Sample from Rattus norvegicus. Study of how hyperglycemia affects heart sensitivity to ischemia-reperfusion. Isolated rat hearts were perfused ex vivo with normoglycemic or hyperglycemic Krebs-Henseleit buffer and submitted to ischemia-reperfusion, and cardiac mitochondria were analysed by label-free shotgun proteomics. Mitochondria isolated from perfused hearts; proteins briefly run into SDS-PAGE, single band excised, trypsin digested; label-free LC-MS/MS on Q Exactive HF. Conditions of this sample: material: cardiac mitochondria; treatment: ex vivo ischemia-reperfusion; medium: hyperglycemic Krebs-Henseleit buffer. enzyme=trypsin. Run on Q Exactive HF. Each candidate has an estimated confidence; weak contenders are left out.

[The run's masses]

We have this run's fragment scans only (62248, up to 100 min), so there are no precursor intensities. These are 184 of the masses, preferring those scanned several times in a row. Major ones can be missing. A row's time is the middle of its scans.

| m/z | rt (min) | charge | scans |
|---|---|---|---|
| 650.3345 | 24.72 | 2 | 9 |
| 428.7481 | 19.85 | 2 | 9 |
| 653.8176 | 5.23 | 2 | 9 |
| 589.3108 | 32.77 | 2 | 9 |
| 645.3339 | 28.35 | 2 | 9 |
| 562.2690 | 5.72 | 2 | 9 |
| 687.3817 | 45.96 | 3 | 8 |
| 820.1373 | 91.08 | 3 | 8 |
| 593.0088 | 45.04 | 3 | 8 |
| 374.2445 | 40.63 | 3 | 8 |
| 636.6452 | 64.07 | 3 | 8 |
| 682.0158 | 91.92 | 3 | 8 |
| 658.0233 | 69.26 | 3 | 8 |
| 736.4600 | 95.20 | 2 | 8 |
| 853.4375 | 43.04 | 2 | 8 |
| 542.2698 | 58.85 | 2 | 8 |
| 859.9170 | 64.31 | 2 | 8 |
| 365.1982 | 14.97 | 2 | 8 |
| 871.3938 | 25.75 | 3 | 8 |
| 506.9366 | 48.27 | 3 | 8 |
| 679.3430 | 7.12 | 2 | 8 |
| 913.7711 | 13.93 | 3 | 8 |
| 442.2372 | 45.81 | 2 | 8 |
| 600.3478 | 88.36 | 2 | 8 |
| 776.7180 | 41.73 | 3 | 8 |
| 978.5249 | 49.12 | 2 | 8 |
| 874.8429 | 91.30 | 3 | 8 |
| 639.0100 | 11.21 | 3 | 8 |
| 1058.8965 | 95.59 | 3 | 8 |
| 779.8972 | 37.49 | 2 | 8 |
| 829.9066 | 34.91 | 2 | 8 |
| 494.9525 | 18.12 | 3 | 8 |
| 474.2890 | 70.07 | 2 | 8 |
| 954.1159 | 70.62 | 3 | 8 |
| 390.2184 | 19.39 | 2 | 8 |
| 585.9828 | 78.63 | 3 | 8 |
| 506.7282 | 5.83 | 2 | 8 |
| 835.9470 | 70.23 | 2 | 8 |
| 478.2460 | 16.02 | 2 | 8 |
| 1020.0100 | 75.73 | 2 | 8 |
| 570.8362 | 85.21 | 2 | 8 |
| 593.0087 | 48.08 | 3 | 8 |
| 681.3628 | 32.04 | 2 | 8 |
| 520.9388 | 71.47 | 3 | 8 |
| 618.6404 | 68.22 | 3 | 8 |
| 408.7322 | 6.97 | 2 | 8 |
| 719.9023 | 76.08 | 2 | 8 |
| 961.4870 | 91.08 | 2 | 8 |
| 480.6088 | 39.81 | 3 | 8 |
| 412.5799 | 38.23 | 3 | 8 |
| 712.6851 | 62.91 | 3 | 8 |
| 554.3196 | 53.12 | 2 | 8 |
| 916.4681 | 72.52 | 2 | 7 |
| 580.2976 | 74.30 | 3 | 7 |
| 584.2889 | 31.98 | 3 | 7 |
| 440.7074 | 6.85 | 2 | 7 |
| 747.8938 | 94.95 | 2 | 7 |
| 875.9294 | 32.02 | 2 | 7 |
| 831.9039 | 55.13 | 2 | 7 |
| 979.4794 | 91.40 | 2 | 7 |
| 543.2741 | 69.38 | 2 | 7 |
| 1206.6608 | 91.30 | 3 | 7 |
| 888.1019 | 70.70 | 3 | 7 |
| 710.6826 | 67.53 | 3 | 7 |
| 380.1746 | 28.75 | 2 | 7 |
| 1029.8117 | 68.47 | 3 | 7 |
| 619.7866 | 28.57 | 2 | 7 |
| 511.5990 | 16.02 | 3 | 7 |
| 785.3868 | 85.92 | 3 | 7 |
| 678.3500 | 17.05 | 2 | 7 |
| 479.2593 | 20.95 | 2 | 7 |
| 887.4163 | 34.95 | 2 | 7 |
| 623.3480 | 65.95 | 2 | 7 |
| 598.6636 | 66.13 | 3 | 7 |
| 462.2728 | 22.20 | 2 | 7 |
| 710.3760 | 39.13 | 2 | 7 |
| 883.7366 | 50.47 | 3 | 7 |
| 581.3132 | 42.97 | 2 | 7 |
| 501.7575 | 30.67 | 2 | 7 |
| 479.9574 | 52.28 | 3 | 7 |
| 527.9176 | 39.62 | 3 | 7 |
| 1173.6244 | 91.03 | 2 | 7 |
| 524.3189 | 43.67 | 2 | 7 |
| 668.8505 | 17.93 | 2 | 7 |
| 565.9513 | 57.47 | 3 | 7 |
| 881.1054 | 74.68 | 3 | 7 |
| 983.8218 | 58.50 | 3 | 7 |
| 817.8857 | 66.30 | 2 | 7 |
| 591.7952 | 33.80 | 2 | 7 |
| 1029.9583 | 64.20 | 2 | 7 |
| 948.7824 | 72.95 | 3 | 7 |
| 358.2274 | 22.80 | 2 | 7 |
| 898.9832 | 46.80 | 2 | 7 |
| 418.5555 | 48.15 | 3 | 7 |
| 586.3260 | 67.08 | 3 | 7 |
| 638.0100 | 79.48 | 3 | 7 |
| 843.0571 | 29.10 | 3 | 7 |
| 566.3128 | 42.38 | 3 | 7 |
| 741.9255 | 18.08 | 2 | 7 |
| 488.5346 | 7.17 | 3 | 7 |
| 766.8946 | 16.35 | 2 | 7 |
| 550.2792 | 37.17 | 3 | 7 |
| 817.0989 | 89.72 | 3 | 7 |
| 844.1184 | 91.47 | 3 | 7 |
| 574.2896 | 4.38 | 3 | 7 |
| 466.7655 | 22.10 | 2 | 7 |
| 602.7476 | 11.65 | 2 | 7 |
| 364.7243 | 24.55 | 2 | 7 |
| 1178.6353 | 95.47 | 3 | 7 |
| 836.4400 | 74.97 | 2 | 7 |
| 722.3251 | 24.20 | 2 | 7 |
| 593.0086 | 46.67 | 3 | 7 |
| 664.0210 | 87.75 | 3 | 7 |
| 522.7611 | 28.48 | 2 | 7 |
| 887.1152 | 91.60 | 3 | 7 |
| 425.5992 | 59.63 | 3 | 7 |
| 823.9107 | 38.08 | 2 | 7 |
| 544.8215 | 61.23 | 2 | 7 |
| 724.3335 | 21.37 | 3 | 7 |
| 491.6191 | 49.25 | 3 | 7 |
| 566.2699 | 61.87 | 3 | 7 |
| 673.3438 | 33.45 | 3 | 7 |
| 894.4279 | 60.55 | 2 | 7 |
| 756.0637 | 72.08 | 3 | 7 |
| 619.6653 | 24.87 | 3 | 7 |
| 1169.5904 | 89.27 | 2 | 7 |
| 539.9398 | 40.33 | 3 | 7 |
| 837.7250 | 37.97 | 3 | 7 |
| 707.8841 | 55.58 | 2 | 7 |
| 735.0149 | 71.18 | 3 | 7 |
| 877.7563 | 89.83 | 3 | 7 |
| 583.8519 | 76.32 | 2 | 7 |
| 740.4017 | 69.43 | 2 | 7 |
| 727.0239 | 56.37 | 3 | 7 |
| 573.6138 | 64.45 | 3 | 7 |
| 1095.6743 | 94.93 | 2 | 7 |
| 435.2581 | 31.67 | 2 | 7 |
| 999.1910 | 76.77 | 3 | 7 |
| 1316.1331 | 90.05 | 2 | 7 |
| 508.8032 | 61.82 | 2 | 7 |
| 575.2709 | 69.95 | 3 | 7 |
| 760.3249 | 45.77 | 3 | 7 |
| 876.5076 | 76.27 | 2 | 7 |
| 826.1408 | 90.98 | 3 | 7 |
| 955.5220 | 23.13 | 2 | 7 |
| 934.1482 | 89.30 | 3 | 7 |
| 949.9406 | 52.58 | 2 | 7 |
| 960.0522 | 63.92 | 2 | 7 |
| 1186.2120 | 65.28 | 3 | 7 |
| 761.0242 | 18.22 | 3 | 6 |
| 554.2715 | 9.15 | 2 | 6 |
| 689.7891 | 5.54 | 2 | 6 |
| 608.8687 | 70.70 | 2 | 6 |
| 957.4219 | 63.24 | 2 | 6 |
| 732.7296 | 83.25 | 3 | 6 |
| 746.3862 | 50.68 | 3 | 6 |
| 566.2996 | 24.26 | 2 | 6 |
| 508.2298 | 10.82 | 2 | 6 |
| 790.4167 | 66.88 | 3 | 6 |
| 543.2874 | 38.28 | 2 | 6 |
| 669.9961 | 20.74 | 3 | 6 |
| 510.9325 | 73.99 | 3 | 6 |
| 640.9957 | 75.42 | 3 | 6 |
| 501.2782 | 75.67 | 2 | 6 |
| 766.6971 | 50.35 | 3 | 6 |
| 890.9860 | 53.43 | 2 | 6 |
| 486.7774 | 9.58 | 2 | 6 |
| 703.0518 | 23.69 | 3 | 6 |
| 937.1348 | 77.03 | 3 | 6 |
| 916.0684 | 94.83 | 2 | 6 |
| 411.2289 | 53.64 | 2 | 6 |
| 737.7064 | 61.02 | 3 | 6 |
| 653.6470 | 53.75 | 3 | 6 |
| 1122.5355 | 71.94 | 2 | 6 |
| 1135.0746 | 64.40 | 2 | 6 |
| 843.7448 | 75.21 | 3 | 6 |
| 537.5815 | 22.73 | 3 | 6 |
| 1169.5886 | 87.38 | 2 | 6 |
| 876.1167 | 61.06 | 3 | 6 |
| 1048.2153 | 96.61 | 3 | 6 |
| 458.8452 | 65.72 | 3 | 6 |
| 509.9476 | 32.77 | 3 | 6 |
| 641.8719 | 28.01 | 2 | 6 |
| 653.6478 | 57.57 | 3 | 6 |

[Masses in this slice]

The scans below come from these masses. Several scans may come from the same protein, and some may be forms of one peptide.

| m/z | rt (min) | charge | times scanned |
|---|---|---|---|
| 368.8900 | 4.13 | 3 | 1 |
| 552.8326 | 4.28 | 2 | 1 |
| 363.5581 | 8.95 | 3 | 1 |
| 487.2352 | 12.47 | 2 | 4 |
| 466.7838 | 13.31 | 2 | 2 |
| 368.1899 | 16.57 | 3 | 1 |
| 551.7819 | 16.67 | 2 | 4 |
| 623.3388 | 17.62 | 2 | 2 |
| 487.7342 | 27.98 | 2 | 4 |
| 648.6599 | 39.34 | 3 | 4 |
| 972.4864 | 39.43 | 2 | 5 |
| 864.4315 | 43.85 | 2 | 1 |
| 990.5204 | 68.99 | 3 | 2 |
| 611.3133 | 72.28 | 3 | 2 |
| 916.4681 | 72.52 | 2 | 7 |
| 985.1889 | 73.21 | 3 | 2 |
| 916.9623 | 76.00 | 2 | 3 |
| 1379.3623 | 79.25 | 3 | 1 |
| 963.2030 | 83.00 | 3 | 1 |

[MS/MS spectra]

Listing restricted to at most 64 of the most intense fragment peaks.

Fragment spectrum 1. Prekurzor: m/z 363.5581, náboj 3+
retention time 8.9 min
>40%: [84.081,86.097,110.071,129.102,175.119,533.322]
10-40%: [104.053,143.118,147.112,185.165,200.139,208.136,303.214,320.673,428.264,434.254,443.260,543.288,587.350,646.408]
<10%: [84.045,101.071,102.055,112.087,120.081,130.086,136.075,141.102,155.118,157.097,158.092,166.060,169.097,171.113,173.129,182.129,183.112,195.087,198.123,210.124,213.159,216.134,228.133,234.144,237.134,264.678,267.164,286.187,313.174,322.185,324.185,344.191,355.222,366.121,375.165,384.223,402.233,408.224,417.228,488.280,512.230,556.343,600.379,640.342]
Ions assigned: 84.045: Imm-Q-NH3; 84.081: Imm-K-NH3; 86.097: Imm-L/I; 101.071: Imm-Q; 104.053: Imm-M; 112.087: Imm-R-NH3; 158.092: y1-NH3; 175.119: y1; 198.123: b2-H2O; 216.134: b2; 267.164: y4++; 286.187: y2-NH3; 303.214: y2; 344.191: b3; 417.228: y3-NH3; 434.254: y3; 443.260: b4; 533.322: y4; 556.343: b5; 646.408: y5
Assignment: SKQVIVMKR (0.98)
Source protein: proton-translocating NAD(P)(+) transhydrogenase (Nnt, A0A8I6A0P0)

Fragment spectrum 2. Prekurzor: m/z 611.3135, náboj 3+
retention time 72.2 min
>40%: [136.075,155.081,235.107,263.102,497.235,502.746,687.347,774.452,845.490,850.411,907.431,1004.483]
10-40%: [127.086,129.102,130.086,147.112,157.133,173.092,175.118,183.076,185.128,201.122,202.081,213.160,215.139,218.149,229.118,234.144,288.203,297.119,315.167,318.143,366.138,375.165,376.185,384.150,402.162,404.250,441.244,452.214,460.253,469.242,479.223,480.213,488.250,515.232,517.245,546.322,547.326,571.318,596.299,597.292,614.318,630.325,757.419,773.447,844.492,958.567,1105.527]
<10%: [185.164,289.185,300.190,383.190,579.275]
Ions assigned: 127.086: PG-CO internal; 129.102: y1-H2O; 130.086: y1-NH3; 136.075: Imm-Y; 147.112: y1; 155.081: PG internal; 173.092: a2; 183.076: b2-H2O; 185.164: IV-CO internal; 201.122: y2-NH3; 202.081: NS internal; 213.160: IV internal; 215.139: IT internal; 218.149: y2; 289.185: y3; 297.119: b3-H2O; 300.190: SIV internal; 315.167: NSI internal; 318.143: PGY internal; 375.165: PGYG internal; 384.150: b4-H2O; 402.162: b4; 488.250: PGYGL internal; 497.235: b5-H2O; 502.746: y9++; 517.245: y4; 596.299: b6-H2O; 597.292: b6-NH3; 614.318: b6; 630.325: y5; 687.347: y6; 850.411: y7; 907.431: y8; 1004.483: y9; 1105.527: y10
Assignment: EANSIVITPGYGLC[Nethylmaleimide]AAK (0.99)
Source protein: proton-translocating NAD(P)(+) transhydrogenase (Nnt, A0A8I6A0P0)
Probable second peptide in the scan: DFLAGGIAAAVSK (2+, m/z 610.34): 234.144: y2; 263.102: b2; 376.185: b3; 404.250: y4; 546.322: y6; 773.447: y9

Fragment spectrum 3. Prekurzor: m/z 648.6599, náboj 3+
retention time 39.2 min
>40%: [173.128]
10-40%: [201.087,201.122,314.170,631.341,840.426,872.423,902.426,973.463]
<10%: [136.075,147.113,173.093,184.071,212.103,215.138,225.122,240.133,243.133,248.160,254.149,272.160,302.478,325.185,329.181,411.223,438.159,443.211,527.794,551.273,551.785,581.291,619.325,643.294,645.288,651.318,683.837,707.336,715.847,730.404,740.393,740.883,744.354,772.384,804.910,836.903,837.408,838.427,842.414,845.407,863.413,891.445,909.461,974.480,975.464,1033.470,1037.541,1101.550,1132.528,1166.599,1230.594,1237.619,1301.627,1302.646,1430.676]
Ions assigned: 136.075: Imm-Y; 147.113: y1; 173.093: AE-CO internal; 173.128: a2; 201.087: AE internal; 201.122: b2; 215.138: EL-CO internal; 225.122: EL-H2O internal; 243.133: EL internal; 248.160: y2; 254.149: b3-H2O; 272.160: b3; 314.170: AEL internal; 329.181: AEK internal; 411.223: y3; 443.211: AELE internal; 581.291: y5-CH4SO; 619.325: y12-CH4SO++; 645.288: y5; 651.318: y12++; 707.336: y13-NH3++; 715.847: y13++; 744.354: y6; 772.384: y14++; 804.910: y15-CH4SO++; 836.903: y15++; 837.408: y15++ isotope; 838.427: y8-CH4SO; 840.426: y16-CH4SO++; 845.407: y7; 863.413: y16-H2O++; 872.423: y16++; 902.426: y8; 909.461: y9-CH4SO; 973.463: y9; 1101.550: y10; 1166.599: y11-CH4SO; 1230.594: y11; 1301.627: y12; 1430.676: y13
Assignment: TVAELEAEKAGTVSM[Oxidation]YTK (0.99)
Source protein: proton-translocating NAD(P)(+) transhydrogenase (Nnt, A0A8I6A0P0)

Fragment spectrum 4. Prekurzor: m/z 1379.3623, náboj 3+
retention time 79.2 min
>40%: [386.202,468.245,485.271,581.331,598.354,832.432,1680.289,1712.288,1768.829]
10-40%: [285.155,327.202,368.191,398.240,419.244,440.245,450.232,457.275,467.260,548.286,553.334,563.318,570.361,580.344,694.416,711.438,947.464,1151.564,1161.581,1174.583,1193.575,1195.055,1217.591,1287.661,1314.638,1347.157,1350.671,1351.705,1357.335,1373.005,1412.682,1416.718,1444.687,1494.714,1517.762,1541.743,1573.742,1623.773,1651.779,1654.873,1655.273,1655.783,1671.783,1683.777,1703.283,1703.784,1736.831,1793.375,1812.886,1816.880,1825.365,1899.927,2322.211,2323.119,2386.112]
Ions assigned: 285.155: ANV internal; 327.202: NVI internal; 368.191: b4-H2O; 386.202: b4; 398.240: LANV internal; 419.244: y3; 457.275: a5; 467.260: b5-H2O; 468.245: b5-NH3; 485.271: b5; 548.286: y4; 570.361: a6; 580.344: b6-H2O; 581.331: b6-NH3; 598.354: b6; 694.416: b7-NH3; 711.438: b7; 832.432: y7; 947.464: y8; 1161.581: b24++; 1174.583: y10; 1193.575: y21++; 1287.661: y11; 1314.638: y24++; 1350.671: b28-H2O++; 1373.005: precursor-NH3+++; 1416.718: y12; 1494.714: y28++; 1517.762: y13; 1573.742: y30++; 1655.273: y31++; 1655.783: y31++ isotope; 1683.777: y32++; 1703.283: y33-H2O++; 1703.784: y33-NH3++; 1712.288: y33++; 1768.829: y34++; 1812.886: y16; 1816.880: y35-NH3++; 1825.365: y35++; 1899.927: y17; 2322.211: b24; 2386.112: y21
Assignment: SLANVILGGYGTTSTAGGKPM[Oxidation]EISGTHTEINLDNAVEMIR as its M+2 isotope (0.98)
Source protein: proton-translocating NAD(P)(+) transhydrogenase (Nnt, A0A8I6A0P0)

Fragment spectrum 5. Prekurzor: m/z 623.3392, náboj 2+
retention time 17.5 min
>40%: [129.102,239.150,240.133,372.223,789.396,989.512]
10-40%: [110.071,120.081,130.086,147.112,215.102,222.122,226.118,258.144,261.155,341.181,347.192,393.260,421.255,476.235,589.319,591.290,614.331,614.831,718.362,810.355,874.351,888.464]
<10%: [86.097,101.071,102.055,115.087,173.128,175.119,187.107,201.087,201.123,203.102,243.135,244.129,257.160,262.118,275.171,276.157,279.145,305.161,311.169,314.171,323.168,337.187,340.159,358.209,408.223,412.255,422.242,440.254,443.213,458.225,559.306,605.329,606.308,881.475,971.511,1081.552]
Ions assigned: 86.097: Imm-L/I; 101.071: a1; 102.055: Imm-E; 129.102: y1-H2O; 130.086: y1-NH3; 147.112: y1; 173.128: TV-CO internal; 201.087: AE internal; 201.123: TV internal; 239.150: b2-H2O; 240.133: b2-NH3; 243.135: EL internal; 257.160: b2; 258.144: y2-H2O; 276.157: y2; 314.171: AEL internal; 341.181: b3-NH3; 347.192: y3; 358.209: b3; 440.254: b4-NH3; 443.213: AELE internal; 458.225: y4-H2O; 476.235: y4; 559.306: y10++; 589.319: y5; 614.331: precursor-H2O++; 614.831: precursor-H2O++ isotope; 718.362: y6; 789.396: y7; 881.475: b8-H2O; 888.464: y8; 971.511: y9-H2O; 989.512: y9; 1081.552: b10-H2O
Assignment: QKTVAELEAEK (0.99)
Source protein: proton-translocating NAD(P)(+) transhydrogenase (Nnt, A0A8I6A0P0)

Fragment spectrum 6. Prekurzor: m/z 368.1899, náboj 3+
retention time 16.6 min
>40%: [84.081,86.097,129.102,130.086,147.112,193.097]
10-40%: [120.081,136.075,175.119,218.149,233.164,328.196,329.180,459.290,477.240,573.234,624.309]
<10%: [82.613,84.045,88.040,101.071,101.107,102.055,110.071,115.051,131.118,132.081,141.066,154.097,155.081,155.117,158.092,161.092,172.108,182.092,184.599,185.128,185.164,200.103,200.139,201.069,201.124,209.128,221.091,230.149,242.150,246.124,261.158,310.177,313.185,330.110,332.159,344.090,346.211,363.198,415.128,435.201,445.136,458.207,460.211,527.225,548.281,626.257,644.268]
Ions assigned: 84.045: Imm-Q-NH3; 84.081: Imm-K-NH3; 86.097: Imm-L/I; 88.040: Imm-D; 101.071: Imm-Q; 101.107: a1; 129.102: y1-H2O; 130.086: y1-NH3; 147.112: y1; 172.108: QA-CO internal; 185.128: AL internal; 200.103: QA internal; 200.139: y2-H2O; 201.124: y2-NH3; 218.149: y2; 221.091: b3-NH3++; 230.149: b2; 242.150: LQ internal; 313.185: ALQ internal; 328.196: y3-H2O; 329.180: y3-NH3; 330.110: TC[Nethylmaleimide] internal; 344.090: C[Nethylmaleimide]D internal; 346.211: y3; 415.128: C[Nethylmaleimide]DA internal; 445.136: TC[Nethylmaleimide]D internal; 458.207: b3; 459.290: y4; 573.234: b4; 626.257: b5-H2O; 644.268: b5
Assignment: KTC[Nethylmaleimide]DALQAK (0.99)
Source protein: proton-translocating NAD(P)(+) transhydrogenase (Nnt, A0A8I6A0P0)

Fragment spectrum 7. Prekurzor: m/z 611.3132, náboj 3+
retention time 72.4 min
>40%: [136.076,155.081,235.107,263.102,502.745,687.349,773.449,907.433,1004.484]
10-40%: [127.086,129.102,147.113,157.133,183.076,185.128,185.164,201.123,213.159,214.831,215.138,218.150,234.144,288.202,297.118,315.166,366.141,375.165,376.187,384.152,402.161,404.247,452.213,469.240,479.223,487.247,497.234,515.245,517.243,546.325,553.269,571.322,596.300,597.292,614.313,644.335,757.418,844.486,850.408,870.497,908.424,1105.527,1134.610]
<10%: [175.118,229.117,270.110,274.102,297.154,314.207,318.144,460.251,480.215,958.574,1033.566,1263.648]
Same precursor as scan 2 and at about the same time. Shared peaks include scan 2's y2, y4, y6, y7, y8, y9, y9++ and y10.
Ions assigned: 127.086: PG-CO internal; 129.102: y1-H2O; 136.076: Imm-Y; 147.113: y1; 155.081: PG internal; 183.076: b2-H2O; 185.164: IV-CO internal; 201.123: y2-NH3; 213.159: IV internal; 215.138: IT internal; 218.150: y2; 297.118: b3-H2O; 297.154: NSI-H2O internal; 314.207: VIT internal; 315.166: NSI internal; 318.144: PGY internal; 375.165: PGYG internal; 384.152: b4-H2O; 402.161: b4; 487.247: a5; 497.234: b5-H2O; 502.745: y9++; 515.245: b5; 517.243: y4; 553.269: y10++; 596.300: b6-H2O; 597.292: b6-NH3; 614.313: b6; 687.349: y6; 850.408: y7; 907.433: y8; 1004.484: y9; 1105.527: y10
Assignment: EANSIVITPGYGLC[Nethylmaleimide]AAK (0.99)
Source protein: proton-translocating NAD(P)(+) transhydrogenase (Nnt, A0A8I6A0P0)
Probable second peptide in the scan: DFLAGGIAAAVSK (2+, m/z 610.34): 234.144: y2; 263.102: b2; 376.187: b3; 404.247: y4; 546.325: y6; 773.449: y9; 844.486: y10

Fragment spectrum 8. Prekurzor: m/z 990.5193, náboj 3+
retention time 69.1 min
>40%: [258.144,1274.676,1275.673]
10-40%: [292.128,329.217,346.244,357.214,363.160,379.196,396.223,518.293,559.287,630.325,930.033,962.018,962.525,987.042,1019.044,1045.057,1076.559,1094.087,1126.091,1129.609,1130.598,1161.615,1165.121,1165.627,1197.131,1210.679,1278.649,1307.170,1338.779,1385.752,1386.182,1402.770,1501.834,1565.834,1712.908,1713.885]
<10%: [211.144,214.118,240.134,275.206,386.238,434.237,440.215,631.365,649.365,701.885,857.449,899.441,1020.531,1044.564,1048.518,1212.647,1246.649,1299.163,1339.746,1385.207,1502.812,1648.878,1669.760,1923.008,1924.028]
Ions assigned: 211.144: PI internal; 214.118: GVG internal; 240.134: b3-H2O; 258.144: b3; 275.206: y2; 292.128: GYA internal; 329.217: y3-NH3; 346.244: y3; 357.214: b4; 396.223: b5-H2O; 440.215: DNPI internal; 518.293: y5; 559.287: b6-H2O; 630.325: b7-H2O; 631.365: y6; 649.365: PIFYK internal; 701.885: y13++; 962.018: y17++; 962.525: y9; 987.042: y18-CH4SO++; 1019.044: y18++; 1044.564: y19-CH4SO++; 1045.057: y19-CH4SO++ isotope; 1076.559: y19++; 1094.087: y20-CH4SO++; 1126.091: y20++; 1129.609: y21-CH4SO++; 1161.615: y21++; 1165.121: y22-CH4SO++; 1165.627: y22-CH4SO++ isotope; 1197.131: y22++; 1210.679: y12-CH4SO; 1246.649: b24-NH3++; 1274.676: y12; 1275.673: y12 isotope; 1278.649: y23++; 1307.170: y24++; 1338.779: y13-CH4SO; 1385.207: y26++; 1385.752: y13-NH3; 1402.770: y13; 1501.834: y14-CH4SO; 1565.834: y14; 1712.908: y15; 1923.008: y17
Assignment: SLGVGYAAVDNPIFYKPNTAM[Oxidation]LLGDAKK (0.99)
Source protein: proton-translocating NAD(P)(+) transhydrogenase (Nnt, A0A8I6A0P0)

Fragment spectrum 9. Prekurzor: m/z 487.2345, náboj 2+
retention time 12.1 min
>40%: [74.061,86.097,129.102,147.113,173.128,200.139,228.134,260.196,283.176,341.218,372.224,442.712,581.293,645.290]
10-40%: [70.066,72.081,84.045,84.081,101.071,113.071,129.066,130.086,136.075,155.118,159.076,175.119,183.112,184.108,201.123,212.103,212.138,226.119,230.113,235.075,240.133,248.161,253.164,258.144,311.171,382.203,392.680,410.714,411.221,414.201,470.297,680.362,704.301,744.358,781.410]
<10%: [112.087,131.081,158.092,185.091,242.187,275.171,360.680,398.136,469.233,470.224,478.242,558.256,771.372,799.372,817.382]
Against scan 3, the neutral mass is about 970.50 Da lighter. The peaks in common include scan 3's y1, y2, y3, y5 and y6.
Ions assigned: 72.081: Imm-V; 74.061: Imm-T; 84.081: Imm-K-NH3; 101.071: a2; 129.066: b2; 129.102: y1-H2O; 130.086: y1-NH3; 136.075: Imm-Y; 147.113: y1; 212.103: b3-H2O; 230.113: b3; 240.133: GTV-H2O internal; 248.161: y2; 258.144: GTV internal; 311.171: b4-H2O; 398.136: SM[Oxidation]Y internal; 411.221: y3; 414.201: y7-H2O++; 442.712: y8-H2O++; 558.256: y4; 581.293: y5-CH4SO; 645.290: y5; 680.362: y6-CH4SO; 744.358: y6; 781.410: y7-CH4SO
Assignment: AGTVSM[Oxidation]YTK (0.99)
Source protein: proton-translocating NAD(P)(+) transhydrogenase (Nnt, A0A8I6A0P0)

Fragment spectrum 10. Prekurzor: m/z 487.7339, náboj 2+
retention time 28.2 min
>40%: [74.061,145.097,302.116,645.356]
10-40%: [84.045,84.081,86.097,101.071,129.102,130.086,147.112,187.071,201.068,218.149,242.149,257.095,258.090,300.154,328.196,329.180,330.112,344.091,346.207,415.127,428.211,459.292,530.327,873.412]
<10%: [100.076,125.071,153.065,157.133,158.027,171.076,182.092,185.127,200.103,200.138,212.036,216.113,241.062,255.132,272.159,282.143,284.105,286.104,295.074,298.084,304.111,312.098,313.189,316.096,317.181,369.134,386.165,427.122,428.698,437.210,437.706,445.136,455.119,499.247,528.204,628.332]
Compared with scan 6, the neutral mass is about 128.09 Da lighter. The peaks in common include scan 6's y1, y2, y3 and y4. Shifted by that mass: scan 6's b3 to 330.112 (b2 here), b4 to 445.136 (b3 here).
Ions assigned: 74.061: a1; 84.045: Imm-Q-NH3; 84.081: Imm-K-NH3; 86.097: Imm-L/I; 101.071: Imm-Q; 129.102: y1-H2O; 130.086: y1-NH3; 147.112: y1; 157.133: AL-CO internal; 185.127: AL internal; 187.071: DA internal; 200.103: QA internal; 200.138: y2-H2O; 218.149: y2; 242.149: LQ internal; 300.154: DAL internal; 302.116: a2; 312.098: b2-H2O; 313.189: ALQ internal; 316.096: C[Nethylmaleimide]D-CO internal; 328.196: y3-H2O; 329.180: y3-NH3; 330.112: b2; 344.091: C[Nethylmaleimide]D internal; 346.207: y3; 415.127: C[Nethylmaleimide]DA internal; 427.122: b3-H2O; 428.211: DALQ internal; 428.698: y7-NH3++; 437.210: y7++; 445.136: b3; 459.292: y4; 530.327: y5; 628.332: y6-NH3; 645.356: y6; 873.412: y7
Assignment: TC[Nethylmaleimide]DALQAK (0.99)
Source protein: proton-translocating NAD(P)(+) transhydrogenase (Nnt, A0A8I6A0P0)

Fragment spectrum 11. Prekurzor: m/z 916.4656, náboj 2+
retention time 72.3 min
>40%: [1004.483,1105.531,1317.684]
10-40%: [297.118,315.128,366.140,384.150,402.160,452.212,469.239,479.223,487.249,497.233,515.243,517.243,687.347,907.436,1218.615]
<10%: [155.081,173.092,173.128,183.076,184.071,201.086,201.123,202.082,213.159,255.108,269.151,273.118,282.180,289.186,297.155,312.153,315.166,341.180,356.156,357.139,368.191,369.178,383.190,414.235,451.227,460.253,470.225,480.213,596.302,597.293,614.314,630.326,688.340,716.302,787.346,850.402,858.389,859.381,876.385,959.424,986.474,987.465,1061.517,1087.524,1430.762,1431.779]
Same neutral mass as scan 7, in a different charge state and at about the same time. The peaks in common include scan 7's b5, b6, y4, y6, y7, y8, y9 and y10.
Ions assigned: 155.081: PG internal; 173.092: a2; 183.076: b2-H2O; 184.071: NS-H2O internal; 201.086: b2; 201.123: y2-NH3; 202.082: NS internal; 213.159: IV internal; 255.108: ANS-H2O internal; 273.118: ANS internal; 289.186: y3; 297.118: b3-H2O; 297.155: NSI-H2O internal; 315.128: b3; 315.166: NSI internal; 384.150: b4-H2O; 402.160: b4; 414.235: NSIV internal; 487.249: a5; 497.233: b5-H2O; 515.243: b5; 517.243: y4; 596.302: b6-H2O; 614.314: b6; 630.326: y5; 687.347: y6; 716.302: PGYGLC[Nethylmaleimide] internal; 850.402: y7; 907.436: y8; 987.465: y9-NH3; 1004.483: y9; 1087.524: y10-H2O; 1105.531: y10; 1218.615: y11; 1317.684: y12; 1430.762: y13
Assignment: EANSIVITPGYGLC[Nethylmaleimide]AAK (0.99)
Source protein: proton-translocating NAD(P)(+) transhydrogenase (Nnt, A0A8I6A0P0)

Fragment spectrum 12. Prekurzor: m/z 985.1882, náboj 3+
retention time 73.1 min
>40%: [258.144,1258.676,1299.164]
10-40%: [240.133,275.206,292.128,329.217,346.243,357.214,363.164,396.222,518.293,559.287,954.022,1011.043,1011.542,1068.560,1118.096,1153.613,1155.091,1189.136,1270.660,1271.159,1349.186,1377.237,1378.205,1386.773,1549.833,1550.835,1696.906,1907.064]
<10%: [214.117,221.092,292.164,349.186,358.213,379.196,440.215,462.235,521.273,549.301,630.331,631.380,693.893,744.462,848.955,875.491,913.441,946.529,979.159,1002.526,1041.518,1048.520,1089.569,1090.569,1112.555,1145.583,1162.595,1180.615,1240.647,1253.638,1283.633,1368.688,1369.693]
Relative to scan 8, this peptide measures about 15.99 Da lighter. The peaks in common include scan 8's b3, b4, y2, y3, y5 and y6. Shifted by that mass, divided by the ion's charge: that scan's y9 to 946.529, y12 to 1258.676, y13 to 1386.773, y13++ to 693.893, y14 to 1549.833.
Ions assigned: 214.117: GVG internal; 221.092: GY internal; 240.133: b3-H2O; 258.144: b3; 275.206: y2; 292.128: GYA internal; 292.164: YK internal; 329.217: y3-NH3; 346.243: y3; 357.214: b4; 358.213: PIF internal; 363.164: GYAA internal; 396.222: b5-H2O; 440.215: DNPI internal; 518.293: y5; 521.273: PIFY internal; 559.287: b6-H2O; 630.331: b7-H2O; 631.380: y6; 693.893: y13++; 744.462: y7; 848.955: y15++; 875.491: y8; 946.529: y9; 954.022: y17++; 1002.526: y18-NH3++; 1011.043: y18++; 1011.542: y18++ isotope; 1068.560: y19++; 1118.096: y20++; 1153.613: y21++; 1180.615: y22-NH3++; 1189.136: y22++; 1240.647: y12-H2O; 1258.676: y12; 1270.660: y23++; 1271.159: y23++ isotope; 1299.164: y24++; 1368.688: y26-NH3++; 1377.237: y26++; 1386.773: y13; 1549.833: y14; 1550.835: y14 isotope; 1696.906: y15; 1907.064: y17
Assignment: SLGVGYAAVDNPIFYKPNTAMLLGDAKK (0.99)
Source protein: proton-translocating NAD(P)(+) transhydrogenase (Nnt, A0A8I6A0P0)

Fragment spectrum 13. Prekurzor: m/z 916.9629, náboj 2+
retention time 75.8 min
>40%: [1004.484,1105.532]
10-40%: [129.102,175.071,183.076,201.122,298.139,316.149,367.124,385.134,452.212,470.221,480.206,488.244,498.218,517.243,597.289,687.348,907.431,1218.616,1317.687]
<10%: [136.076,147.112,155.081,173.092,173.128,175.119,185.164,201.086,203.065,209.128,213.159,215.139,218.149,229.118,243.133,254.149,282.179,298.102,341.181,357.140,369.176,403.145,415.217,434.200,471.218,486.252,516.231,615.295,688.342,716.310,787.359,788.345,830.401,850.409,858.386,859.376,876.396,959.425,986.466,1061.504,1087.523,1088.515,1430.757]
Against scan 2, this peptide measures about 0.99 Da heavier. Shared peaks include scan 2's y1, y2, y4, y6, y7, y8, y9 and y10. Moved by the same mass: that scan's b4 to 403.145, b6 to 615.295.
Ions assigned: 129.102: y1-H2O; 136.076: Imm-Y; 147.112: y1; 155.081: PG internal; 173.092: a2; 175.071: N[Deamidated]S-CO internal; 183.076: b2-H2O; 185.164: IV-CO internal; 201.086: b2; 201.122: y2-NH3; 203.065: N[Deamidated]S internal; 213.159: IV internal; 215.139: IT internal; 218.149: y2; 298.102: b3-H2O; 298.139: N[Deamidated]SI-H2O internal; 316.149: N[Deamidated]SI internal; 385.134: b4-H2O; 403.145: b4; 415.217: N[Deamidated]SIV internal; 498.218: b5-H2O; 516.231: b5; 517.243: y4; 597.289: b6-H2O; 615.295: b6; 687.348: y6; 716.310: PGYGLC[Nethylmaleimide] internal; 850.409: y7; 907.431: y8; 1004.484: y9; 1087.523: y10-H2O; 1105.532: y10; 1218.616: y11; 1317.687: y12; 1430.757: y13
Assignment: EAN[Deamidated]SIVITPGYGLC[Nethylmaleimide]AAK (0.99)
Source protein: proton-translocating NAD(P)(+) transhydrogenase (Nnt, A0A8I6A0P0)

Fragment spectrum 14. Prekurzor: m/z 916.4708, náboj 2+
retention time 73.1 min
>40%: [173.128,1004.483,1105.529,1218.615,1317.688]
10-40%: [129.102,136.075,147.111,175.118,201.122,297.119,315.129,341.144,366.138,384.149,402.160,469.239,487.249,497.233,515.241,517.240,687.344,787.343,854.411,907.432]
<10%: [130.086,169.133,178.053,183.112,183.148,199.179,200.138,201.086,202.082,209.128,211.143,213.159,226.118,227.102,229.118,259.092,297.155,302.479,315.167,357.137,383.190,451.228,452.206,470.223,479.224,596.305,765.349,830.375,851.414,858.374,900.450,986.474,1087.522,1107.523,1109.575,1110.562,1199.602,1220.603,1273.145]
Same neutral mass as scan 2, in a different charge state. Shared peaks include scan 2's b4, y1, y4, y6, y8, y9 and y10.
Ions assigned: 129.102: y1-H2O; 130.086: y1-NH3; 136.075: Imm-Y; 147.111: y1; 200.138: y2-H2O; 201.086: b2; 201.122: y2-NH3; 202.082: NS internal; 213.159: IV internal; 297.119: b3-H2O; 297.155: NSI-H2O internal; 315.129: b3; 315.167: NSI internal; 384.149: b4-H2O; 402.160: b4; 487.249: a5; 497.233: b5-H2O; 515.241: b5; 517.240: y4; 596.305: b6-H2O; 687.344: y6; 907.432: y8; 1004.483: y9; 1087.522: y10-H2O; 1105.529: y10; 1218.615: y11; 1317.688: y12
Assignment: EANSIVITPGYGLC[Nethylmaleimide]AAK (0.99)
Source protein: proton-translocating NAD(P)(+) transhydrogenase (Nnt, A0A8I6A0P0)

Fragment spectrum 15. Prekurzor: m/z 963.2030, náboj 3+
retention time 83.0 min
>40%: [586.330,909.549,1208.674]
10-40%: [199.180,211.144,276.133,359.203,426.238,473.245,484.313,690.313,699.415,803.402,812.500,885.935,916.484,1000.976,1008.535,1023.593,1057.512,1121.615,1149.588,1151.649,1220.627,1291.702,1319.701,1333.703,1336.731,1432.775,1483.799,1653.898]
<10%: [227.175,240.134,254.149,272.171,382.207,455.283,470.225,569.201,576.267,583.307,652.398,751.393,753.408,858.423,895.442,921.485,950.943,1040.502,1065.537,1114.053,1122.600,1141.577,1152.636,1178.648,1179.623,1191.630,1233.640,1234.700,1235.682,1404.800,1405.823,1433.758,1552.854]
Ions assigned: 199.180: a2; 227.175: b2; 272.171: y2; 276.133: FQ internal; 359.203: y3; 455.283: y8++; 470.225: PDSGL internal; 473.245: y4; 484.313: b4; 583.307: PDSGLL internal; 586.330: y5; 652.398: b6; 699.415: y6; 812.500: y7; 909.549: y8; 1008.535: b10; 1023.593: y9; 1121.615: b11; 1151.649: y10; 1208.674: y11; 1234.700: b12; 1319.701: y12-NH3; 1336.731: y12; 1404.800: b14; 1483.799: y13; 1653.898: y15
Assignment: IIKEPAPDSGLLGLFQGQNPLLLNSRP (0.99)
Source protein: RCG22622 (Isoc2a, A6KNQ0)
Probable second peptide in the scan: LPNGLVIASLENYAPLSR (2+, m/z 964.03): 211.144: b2; 382.207: b4; 1149.588: y10; 1220.627: y11; 1333.703: y12; 1432.775: y13

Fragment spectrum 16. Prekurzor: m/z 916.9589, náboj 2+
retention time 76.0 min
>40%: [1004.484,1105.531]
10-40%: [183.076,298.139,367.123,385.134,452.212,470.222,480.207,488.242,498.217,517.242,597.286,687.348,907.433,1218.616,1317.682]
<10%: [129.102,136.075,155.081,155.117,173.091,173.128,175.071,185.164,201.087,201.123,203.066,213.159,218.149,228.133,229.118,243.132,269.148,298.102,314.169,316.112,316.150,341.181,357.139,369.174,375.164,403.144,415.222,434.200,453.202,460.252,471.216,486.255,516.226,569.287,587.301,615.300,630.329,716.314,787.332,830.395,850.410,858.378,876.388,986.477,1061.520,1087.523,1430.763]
The same precursor as scan 13 and at about the same time. Shared peaks include that scan's y6, y7, y8, y9, y10, y11, y12 and y13.
Ions assigned: 129.102: y1-H2O; 136.075: Imm-Y; 155.081: PG internal; 173.091: a2; 175.071: N[Deamidated]S-CO internal; 183.076: b2-H2O; 185.164: IV-CO internal; 201.087: b2; 201.123: y2-NH3; 203.066: N[Deamidated]S internal; 213.159: IV internal; 218.149: y2; 298.102: b3-H2O; 298.139: N[Deamidated]SI-H2O internal; 316.112: b3; 316.150: N[Deamidated]SI internal; 375.164: PGYG internal; 385.134: b4-H2O; 403.144: b4; 498.217: b5-H2O; 516.226: b5; 517.242: y4; 587.301: a6; 597.286: b6-H2O; 615.300: b6; 630.329: y5; 687.348: y6; 850.410: y7; 907.433: y8; 1004.484: y9; 1087.523: y10-H2O; 1105.531: y10; 1218.616: y11; 1317.682: y12; 1430.763: y13
Assignment: EAN[Deamidated]SIVITPGYGLC[Nethylmaleimide]AAK (0.99)
Source protein: proton-translocating NAD(P)(+) transhydrogenase (Nnt, A0A8I6A0P0)

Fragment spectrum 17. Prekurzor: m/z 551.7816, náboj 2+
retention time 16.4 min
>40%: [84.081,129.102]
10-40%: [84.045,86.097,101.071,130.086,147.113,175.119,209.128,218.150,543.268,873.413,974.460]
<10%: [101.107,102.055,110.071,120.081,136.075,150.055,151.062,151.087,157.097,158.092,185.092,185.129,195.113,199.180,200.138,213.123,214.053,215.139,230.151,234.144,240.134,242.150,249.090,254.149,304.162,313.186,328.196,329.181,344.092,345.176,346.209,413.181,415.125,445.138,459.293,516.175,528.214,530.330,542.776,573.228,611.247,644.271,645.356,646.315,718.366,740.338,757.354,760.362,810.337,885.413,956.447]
Same neutral mass as scan 6, at another charge and at about the same time. Shared peaks include scan 6's b2, b4, b5, y1, y2, y3 and y4.
Ions assigned: 84.045: Imm-Q-NH3; 84.081: Imm-K-NH3; 86.097: Imm-L/I; 101.071: Imm-Q; 101.107: a1; 129.102: y1-H2O; 130.086: y1-NH3; 147.113: y1; 200.138: y2-H2O; 213.123: b2-NH3; 218.150: y2; 230.151: b2; 313.186: ALQ internal; 328.196: y3-H2O; 329.181: y3-NH3; 346.209: y3; 415.125: C[Nethylmaleimide]DA internal; 445.138: TC[Nethylmaleimide]D internal; 459.293: y4; 516.175: TC[Nethylmaleimide]DA internal; 528.214: C[Nethylmaleimide]DAL internal; 530.330: y5; 542.776: precursor-H2O++; 543.268: precursor-NH3++; 573.228: b4; 644.271: b5; 645.356: y6; 757.354: b6; 873.413: y7; 885.413: b7; 956.447: b8; 974.460: y8
Assignment: KTC[Nethylmaleimide]DALQAK (0.99)
Source protein: proton-translocating NAD(P)(+) transhydrogenase (Nnt, A0A8I6A0P0)

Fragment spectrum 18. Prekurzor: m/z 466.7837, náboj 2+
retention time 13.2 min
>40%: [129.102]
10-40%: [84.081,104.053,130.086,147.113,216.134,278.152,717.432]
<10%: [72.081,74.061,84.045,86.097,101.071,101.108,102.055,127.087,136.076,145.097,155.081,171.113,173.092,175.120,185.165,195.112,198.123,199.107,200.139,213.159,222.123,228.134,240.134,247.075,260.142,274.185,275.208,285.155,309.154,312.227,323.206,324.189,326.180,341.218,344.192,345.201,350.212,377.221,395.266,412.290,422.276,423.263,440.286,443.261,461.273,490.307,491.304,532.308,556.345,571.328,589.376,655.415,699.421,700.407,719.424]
Relative to scan 1, the neutral mass is about 156.10 Da lighter. Recurring here: scan 1's b2, b3, b4 and b5. Moved by the same mass: scan 1's y2 to 147.113 (y1 here), y3 to 278.152 (y2 here), y4 to 377.221 (y3 here), y5 to 490.307 (y4 here).
Ions assigned: 72.081: Imm-V; 84.045: Imm-Q-NH3; 84.081: Imm-K-NH3; 86.097: Imm-L/I; 101.071: Imm-Q; 101.108: Imm-K; 104.053: Imm-M; 129.102: y1-H2O; 130.086: y1-NH3; 147.113: y1; 185.165: VI-CO internal; 198.123: b2-H2O; 199.107: b2-NH3; 200.139: QV-CO internal; 213.159: VI internal; 216.134: b2; 228.134: QV internal; 260.142: y2-H2O; 278.152: y2; 312.227: VIV internal; 326.180: b3-H2O; 341.218: QVI internal; 344.192: b3; 377.221: y3; 423.263: y7++; 440.286: QVIV internal; 443.261: b4; 490.307: y4; 556.345: b5; 589.376: y5; 655.415: b6; 700.407: y6-NH3; 717.432: y6
Assignment: SKQVIVMK (0.99)
Source protein: proton-translocating NAD(P)(+) transhydrogenase (Nnt, A0A8I6A0P0)

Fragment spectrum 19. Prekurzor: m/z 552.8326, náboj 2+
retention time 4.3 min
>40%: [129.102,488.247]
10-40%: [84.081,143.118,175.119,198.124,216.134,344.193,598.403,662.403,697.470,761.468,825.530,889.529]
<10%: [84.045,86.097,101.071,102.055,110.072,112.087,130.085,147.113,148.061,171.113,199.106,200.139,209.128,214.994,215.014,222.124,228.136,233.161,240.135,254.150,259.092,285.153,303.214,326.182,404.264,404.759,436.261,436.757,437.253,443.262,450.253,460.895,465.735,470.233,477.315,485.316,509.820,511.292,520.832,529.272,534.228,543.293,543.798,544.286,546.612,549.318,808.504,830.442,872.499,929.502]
Against scan 1, this peptide measures about 16.00 Da heavier. Shared peaks include scan 1's b2, b3, b4, y1 and y2. Moved by the same mass: that scan's y3 to 450.253, y4 to 549.318, y5 to 662.403.
Ions assigned: 84.045: Imm-Q-NH3; 84.081: Imm-K-NH3; 86.097: Imm-L/I; 101.071: Imm-Q; 112.087: Imm-R-NH3; 175.119: y1; 198.124: b2-H2O; 199.106: b2-NH3; 216.134: b2; 303.214: y2; 326.182: b3-H2O; 344.193: b3; 436.757: y7-NH3++; 443.262: b4; 450.253: y3; 485.316: y4-CH4SO; 520.832: precursor-CH4SO++; 549.318: y4; 598.403: y5-CH4SO; 662.403: y5; 697.470: y6-CH4SO; 761.468: y6; 825.530: y7-CH4SO; 872.499: y7-NH3; 889.529: y7
Assignment: SKQVIVM[Oxidation]KR (0.99)
Source protein: proton-translocating NAD(P)(+) transhydrogenase (Nnt, A0A8I6A0P0)

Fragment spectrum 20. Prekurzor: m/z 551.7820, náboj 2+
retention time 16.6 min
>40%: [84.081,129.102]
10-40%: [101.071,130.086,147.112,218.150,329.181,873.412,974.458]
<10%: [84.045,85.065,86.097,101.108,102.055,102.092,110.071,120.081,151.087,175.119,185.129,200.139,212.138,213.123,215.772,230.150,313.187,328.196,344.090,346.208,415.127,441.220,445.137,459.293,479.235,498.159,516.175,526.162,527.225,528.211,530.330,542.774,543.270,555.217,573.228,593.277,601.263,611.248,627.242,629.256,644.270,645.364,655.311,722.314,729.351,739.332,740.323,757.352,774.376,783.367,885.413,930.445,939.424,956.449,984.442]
Same precursor as scan 17 and at about the same time. The peaks in common include that scan's b8, y1, y2, y3, y4, y5, y7 and y8.
Ions assigned: 84.045: Imm-Q-NH3; 84.081: Imm-K-NH3; 86.097: Imm-L/I; 101.071: Imm-Q; 101.108: a1; 129.102: y1-H2O; 130.086: y1-NH3; 147.112: y1; 200.139: y2-H2O; 212.138: b2-H2O; 213.123: b2-NH3; 218.150: y2; 230.150: b2; 313.187: ALQ internal; 328.196: y3-H2O; 329.181: y3-NH3; 346.208: y3; 415.127: C[Nethylmaleimide]DA internal; 445.137: TC[Nethylmaleimide]D internal; 459.293: y4; 516.175: TC[Nethylmaleimide]DA internal; 528.211: C[Nethylmaleimide]DAL internal; 530.330: y5; 542.774: precursor-H2O++; 543.270: precursor-NH3++; 555.217: b4-H2O; 573.228: b4; 627.242: b5-NH3; 644.270: b5; 740.323: b6-NH3; 757.352: b6; 873.412: y7; 885.413: b7; 939.424: b8-NH3; 956.449: b8; 974.458: y8
Assignment: KTC[Nethylmaleimide]DALQAK (0.99)
Source protein: proton-translocating NAD(P)(+) transhydrogenase (Nnt, A0A8I6A0P0)

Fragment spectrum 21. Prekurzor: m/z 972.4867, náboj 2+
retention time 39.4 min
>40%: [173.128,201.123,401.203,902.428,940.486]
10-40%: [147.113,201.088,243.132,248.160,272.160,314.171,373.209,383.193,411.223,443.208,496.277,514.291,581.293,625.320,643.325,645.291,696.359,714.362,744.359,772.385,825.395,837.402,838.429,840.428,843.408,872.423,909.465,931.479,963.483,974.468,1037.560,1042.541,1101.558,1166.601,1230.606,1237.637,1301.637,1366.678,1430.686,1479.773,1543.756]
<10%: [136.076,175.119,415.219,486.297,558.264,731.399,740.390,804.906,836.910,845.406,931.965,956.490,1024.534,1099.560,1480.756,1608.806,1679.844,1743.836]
Same neutral mass as scan 3, at another charge and at about the same time. Recurring here: that scan's y8, y10, y11, y12, y13, y14++, y15++ and y16++.
Ions assigned: 136.076: Imm-Y; 147.113: y1; 173.128: a2; 201.088: AE internal; 201.123: b2; 243.132: EL internal; 248.160: y2; 272.160: b3; 314.171: AEL internal; 373.209: a4; 383.193: b4-H2O; 401.203: b4; 411.223: y3; 496.277: b5-H2O; 514.291: b5; 558.264: y4; 581.293: y5-CH4SO; 625.320: b6-H2O; 643.325: b6; 645.291: y5; 696.359: b7-H2O; 714.362: b7; 740.390: y14-CH4SO++; 744.359: y6; 772.385: y14++; 804.906: y15-CH4SO++; 825.395: b8-H2O; 836.910: y15++; 838.429: y8-CH4SO; 840.428: y16-CH4SO++; 843.408: b8; 845.406: y7; 872.423: y16++; 902.428: y8; 909.465: y9-CH4SO; 940.486: precursor-CH4SO++; 963.483: precursor-H2O++; 1024.534: b10-H2O; 1037.560: y10-CH4SO; 1042.541: b10; 1099.560: b11; 1101.558: y10; 1166.601: y11-CH4SO; 1230.606: y11; 1237.637: y12-CH4SO; 1301.637: y12; 1366.678: y13-CH4SO; 1430.686: y13; 1479.773: y14-CH4SO; 1543.756: y14; 1608.806: y15-CH4SO; 1679.844: y16-CH4SO; 1743.836: y16
Assignment: TVAELEAEKAGTVSM[Oxidation]YTK (0.99)
Source protein: proton-translocating NAD(P)(+) transhydrogenase (Nnt, A0A8I6A0P0)

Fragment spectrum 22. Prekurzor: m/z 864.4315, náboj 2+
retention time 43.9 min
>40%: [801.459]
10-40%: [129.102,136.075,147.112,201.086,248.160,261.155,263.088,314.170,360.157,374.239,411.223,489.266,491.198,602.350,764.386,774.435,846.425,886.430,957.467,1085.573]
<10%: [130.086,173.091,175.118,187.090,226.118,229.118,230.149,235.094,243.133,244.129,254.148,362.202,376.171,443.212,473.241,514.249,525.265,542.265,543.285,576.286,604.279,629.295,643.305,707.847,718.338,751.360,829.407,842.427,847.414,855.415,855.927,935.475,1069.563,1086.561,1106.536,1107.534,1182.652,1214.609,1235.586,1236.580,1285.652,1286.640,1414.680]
Relative to scan 3, the neutral mass is about 216.11 Da lighter. The peaks in common include scan 3's y1, y2 and y3. Moved by the same mass, divided by the ion's charge: that scan's y7 to 629.295 (y5 here), y16++ to 764.386 (y14++ here).
Ions assigned: 129.102: y1-H2O; 130.086: y1-NH3; 136.075: Imm-Y; 147.112: y1; 173.091: a2; 201.086: b2; 230.149: y2-H2O; 248.160: y2; 314.170: b3; 411.223: y3; 443.212: b4; 514.249: b5; 542.265: y4; 543.285: y10++; 629.295: y5; 707.847: y13++; 764.386: y14++; 829.407: y7; 842.427: b8; 855.415: precursor-H2O++; 886.430: y8; 957.467: y9; 1085.573: y10; 1214.609: y11; 1285.652: y12; 1414.680: y13
Assignment: AELEAEKAGTVSMYTK (0.99)
Source protein: proton-translocating NAD(P)(+) transhydrogenase (Nnt, A0A8I6A0P0)

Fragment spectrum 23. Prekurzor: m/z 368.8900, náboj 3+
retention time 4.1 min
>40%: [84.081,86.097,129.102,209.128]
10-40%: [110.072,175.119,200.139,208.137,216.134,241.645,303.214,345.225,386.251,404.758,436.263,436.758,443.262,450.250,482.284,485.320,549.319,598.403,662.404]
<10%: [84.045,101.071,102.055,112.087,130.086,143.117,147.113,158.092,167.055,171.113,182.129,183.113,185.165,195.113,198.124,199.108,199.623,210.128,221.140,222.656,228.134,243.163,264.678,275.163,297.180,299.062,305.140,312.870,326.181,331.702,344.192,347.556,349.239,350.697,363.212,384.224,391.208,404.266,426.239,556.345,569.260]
The same neutral mass as scan 19, in a different charge state and at about the same time. Recurring here: that scan's b2, b3, b4, y1, y2, y3, y4 and y5.
Ions assigned: 84.045: Imm-Q-NH3; 84.081: Imm-K-NH3; 86.097: Imm-L/I; 101.071: Imm-Q; 112.087: Imm-R-NH3; 158.092: y1-NH3; 175.119: y1; 198.124: b2-H2O; 199.108: b2-NH3; 216.134: b2; 243.163: y4-CH4SO++; 275.163: y4++; 297.180: y7+++; 303.214: y2; 326.181: b3-H2O; 331.702: y5++; 344.192: b3; 347.556: precursor-CH4SO+++; 363.212: precursor-NH3+++; 386.251: y3-CH4SO; 426.239: b4-NH3; 436.758: y7-NH3++; 443.262: b4; 450.250: y3; 485.320: y4-CH4SO; 549.319: y4; 556.345: b5; 598.403: y5-CH4SO; 662.404: y5
Assignment: SKQVIVM[Oxidation]KR (0.98)
Source protein: proton-translocating NAD(P)(+) transhydrogenase (Nnt, A0A8I6A0P0)

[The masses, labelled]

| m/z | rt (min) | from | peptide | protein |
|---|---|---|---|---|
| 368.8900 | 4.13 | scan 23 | SKQVIVM[Oxidation]KR | Nnt |
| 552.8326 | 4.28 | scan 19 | SKQVIVM[Oxidation]KR | Nnt |
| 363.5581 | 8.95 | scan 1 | SKQVIVMKR | Nnt |
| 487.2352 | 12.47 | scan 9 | AGTVSM[Oxidation]YTK | Nnt |
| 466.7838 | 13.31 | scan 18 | SKQVIVMK | Nnt |
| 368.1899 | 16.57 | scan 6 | KTC[Nethylmaleimide]DALQAK | Nnt |
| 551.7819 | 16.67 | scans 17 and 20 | KTC[Nethylmaleimide]DALQAK | Nnt |
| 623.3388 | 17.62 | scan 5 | QKTVAELEAEK | Nnt |
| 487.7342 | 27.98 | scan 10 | TC[Nethylmaleimide]DALQAK | Nnt |
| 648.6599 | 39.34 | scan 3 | TVAELEAEKAGTVSM[Oxidation]YTK | Nnt |
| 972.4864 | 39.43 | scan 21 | TVAELEAEKAGTVSM[Oxidation]YTK | Nnt |
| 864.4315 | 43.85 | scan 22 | AELEAEKAGTVSMYTK | Nnt |
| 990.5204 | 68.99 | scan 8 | SLGVGYAAVDNPIFYKPNTAM[Oxidation]LLGDAKK | Nnt |
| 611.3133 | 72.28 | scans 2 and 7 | EANSIVITPGYGLC[Nethylmaleimide]AAK | Nnt |
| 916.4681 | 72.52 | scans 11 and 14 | EANSIVITPGYGLC[Nethylmaleimide]AAK | Nnt |
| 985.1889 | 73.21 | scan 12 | SLGVGYAAVDNPIFYKPNTAMLLGDAKK | Nnt |
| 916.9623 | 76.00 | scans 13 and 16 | EAN[Deamidated]SIVITPGYGLC[Nethylmaleimide]AAK | Nnt |
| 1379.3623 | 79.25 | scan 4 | SLANVILGGYGTTSTAGGKPM[Oxidation]EISGTHTEINLDNAVEMIR as its M+2 isotope | Nnt |
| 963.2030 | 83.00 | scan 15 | IIKEPAPDSGLLGLFQGQNPLLLNSRP | Isoc2a |

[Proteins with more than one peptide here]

- Scans 1, 2, 3, 4, 5, 6, 7, 8, 9, 10, 11, 12, 13, 14, 16, 17, 18, 19, 20, 21, 22 and 23: 11 peptides of proton-translocating NAD(P)(+) transhydrogenase (Nnt, A0A8I6A0P0). These scans cover residues 507-526, 938-994 and 1090-1134 of its 1141 residues.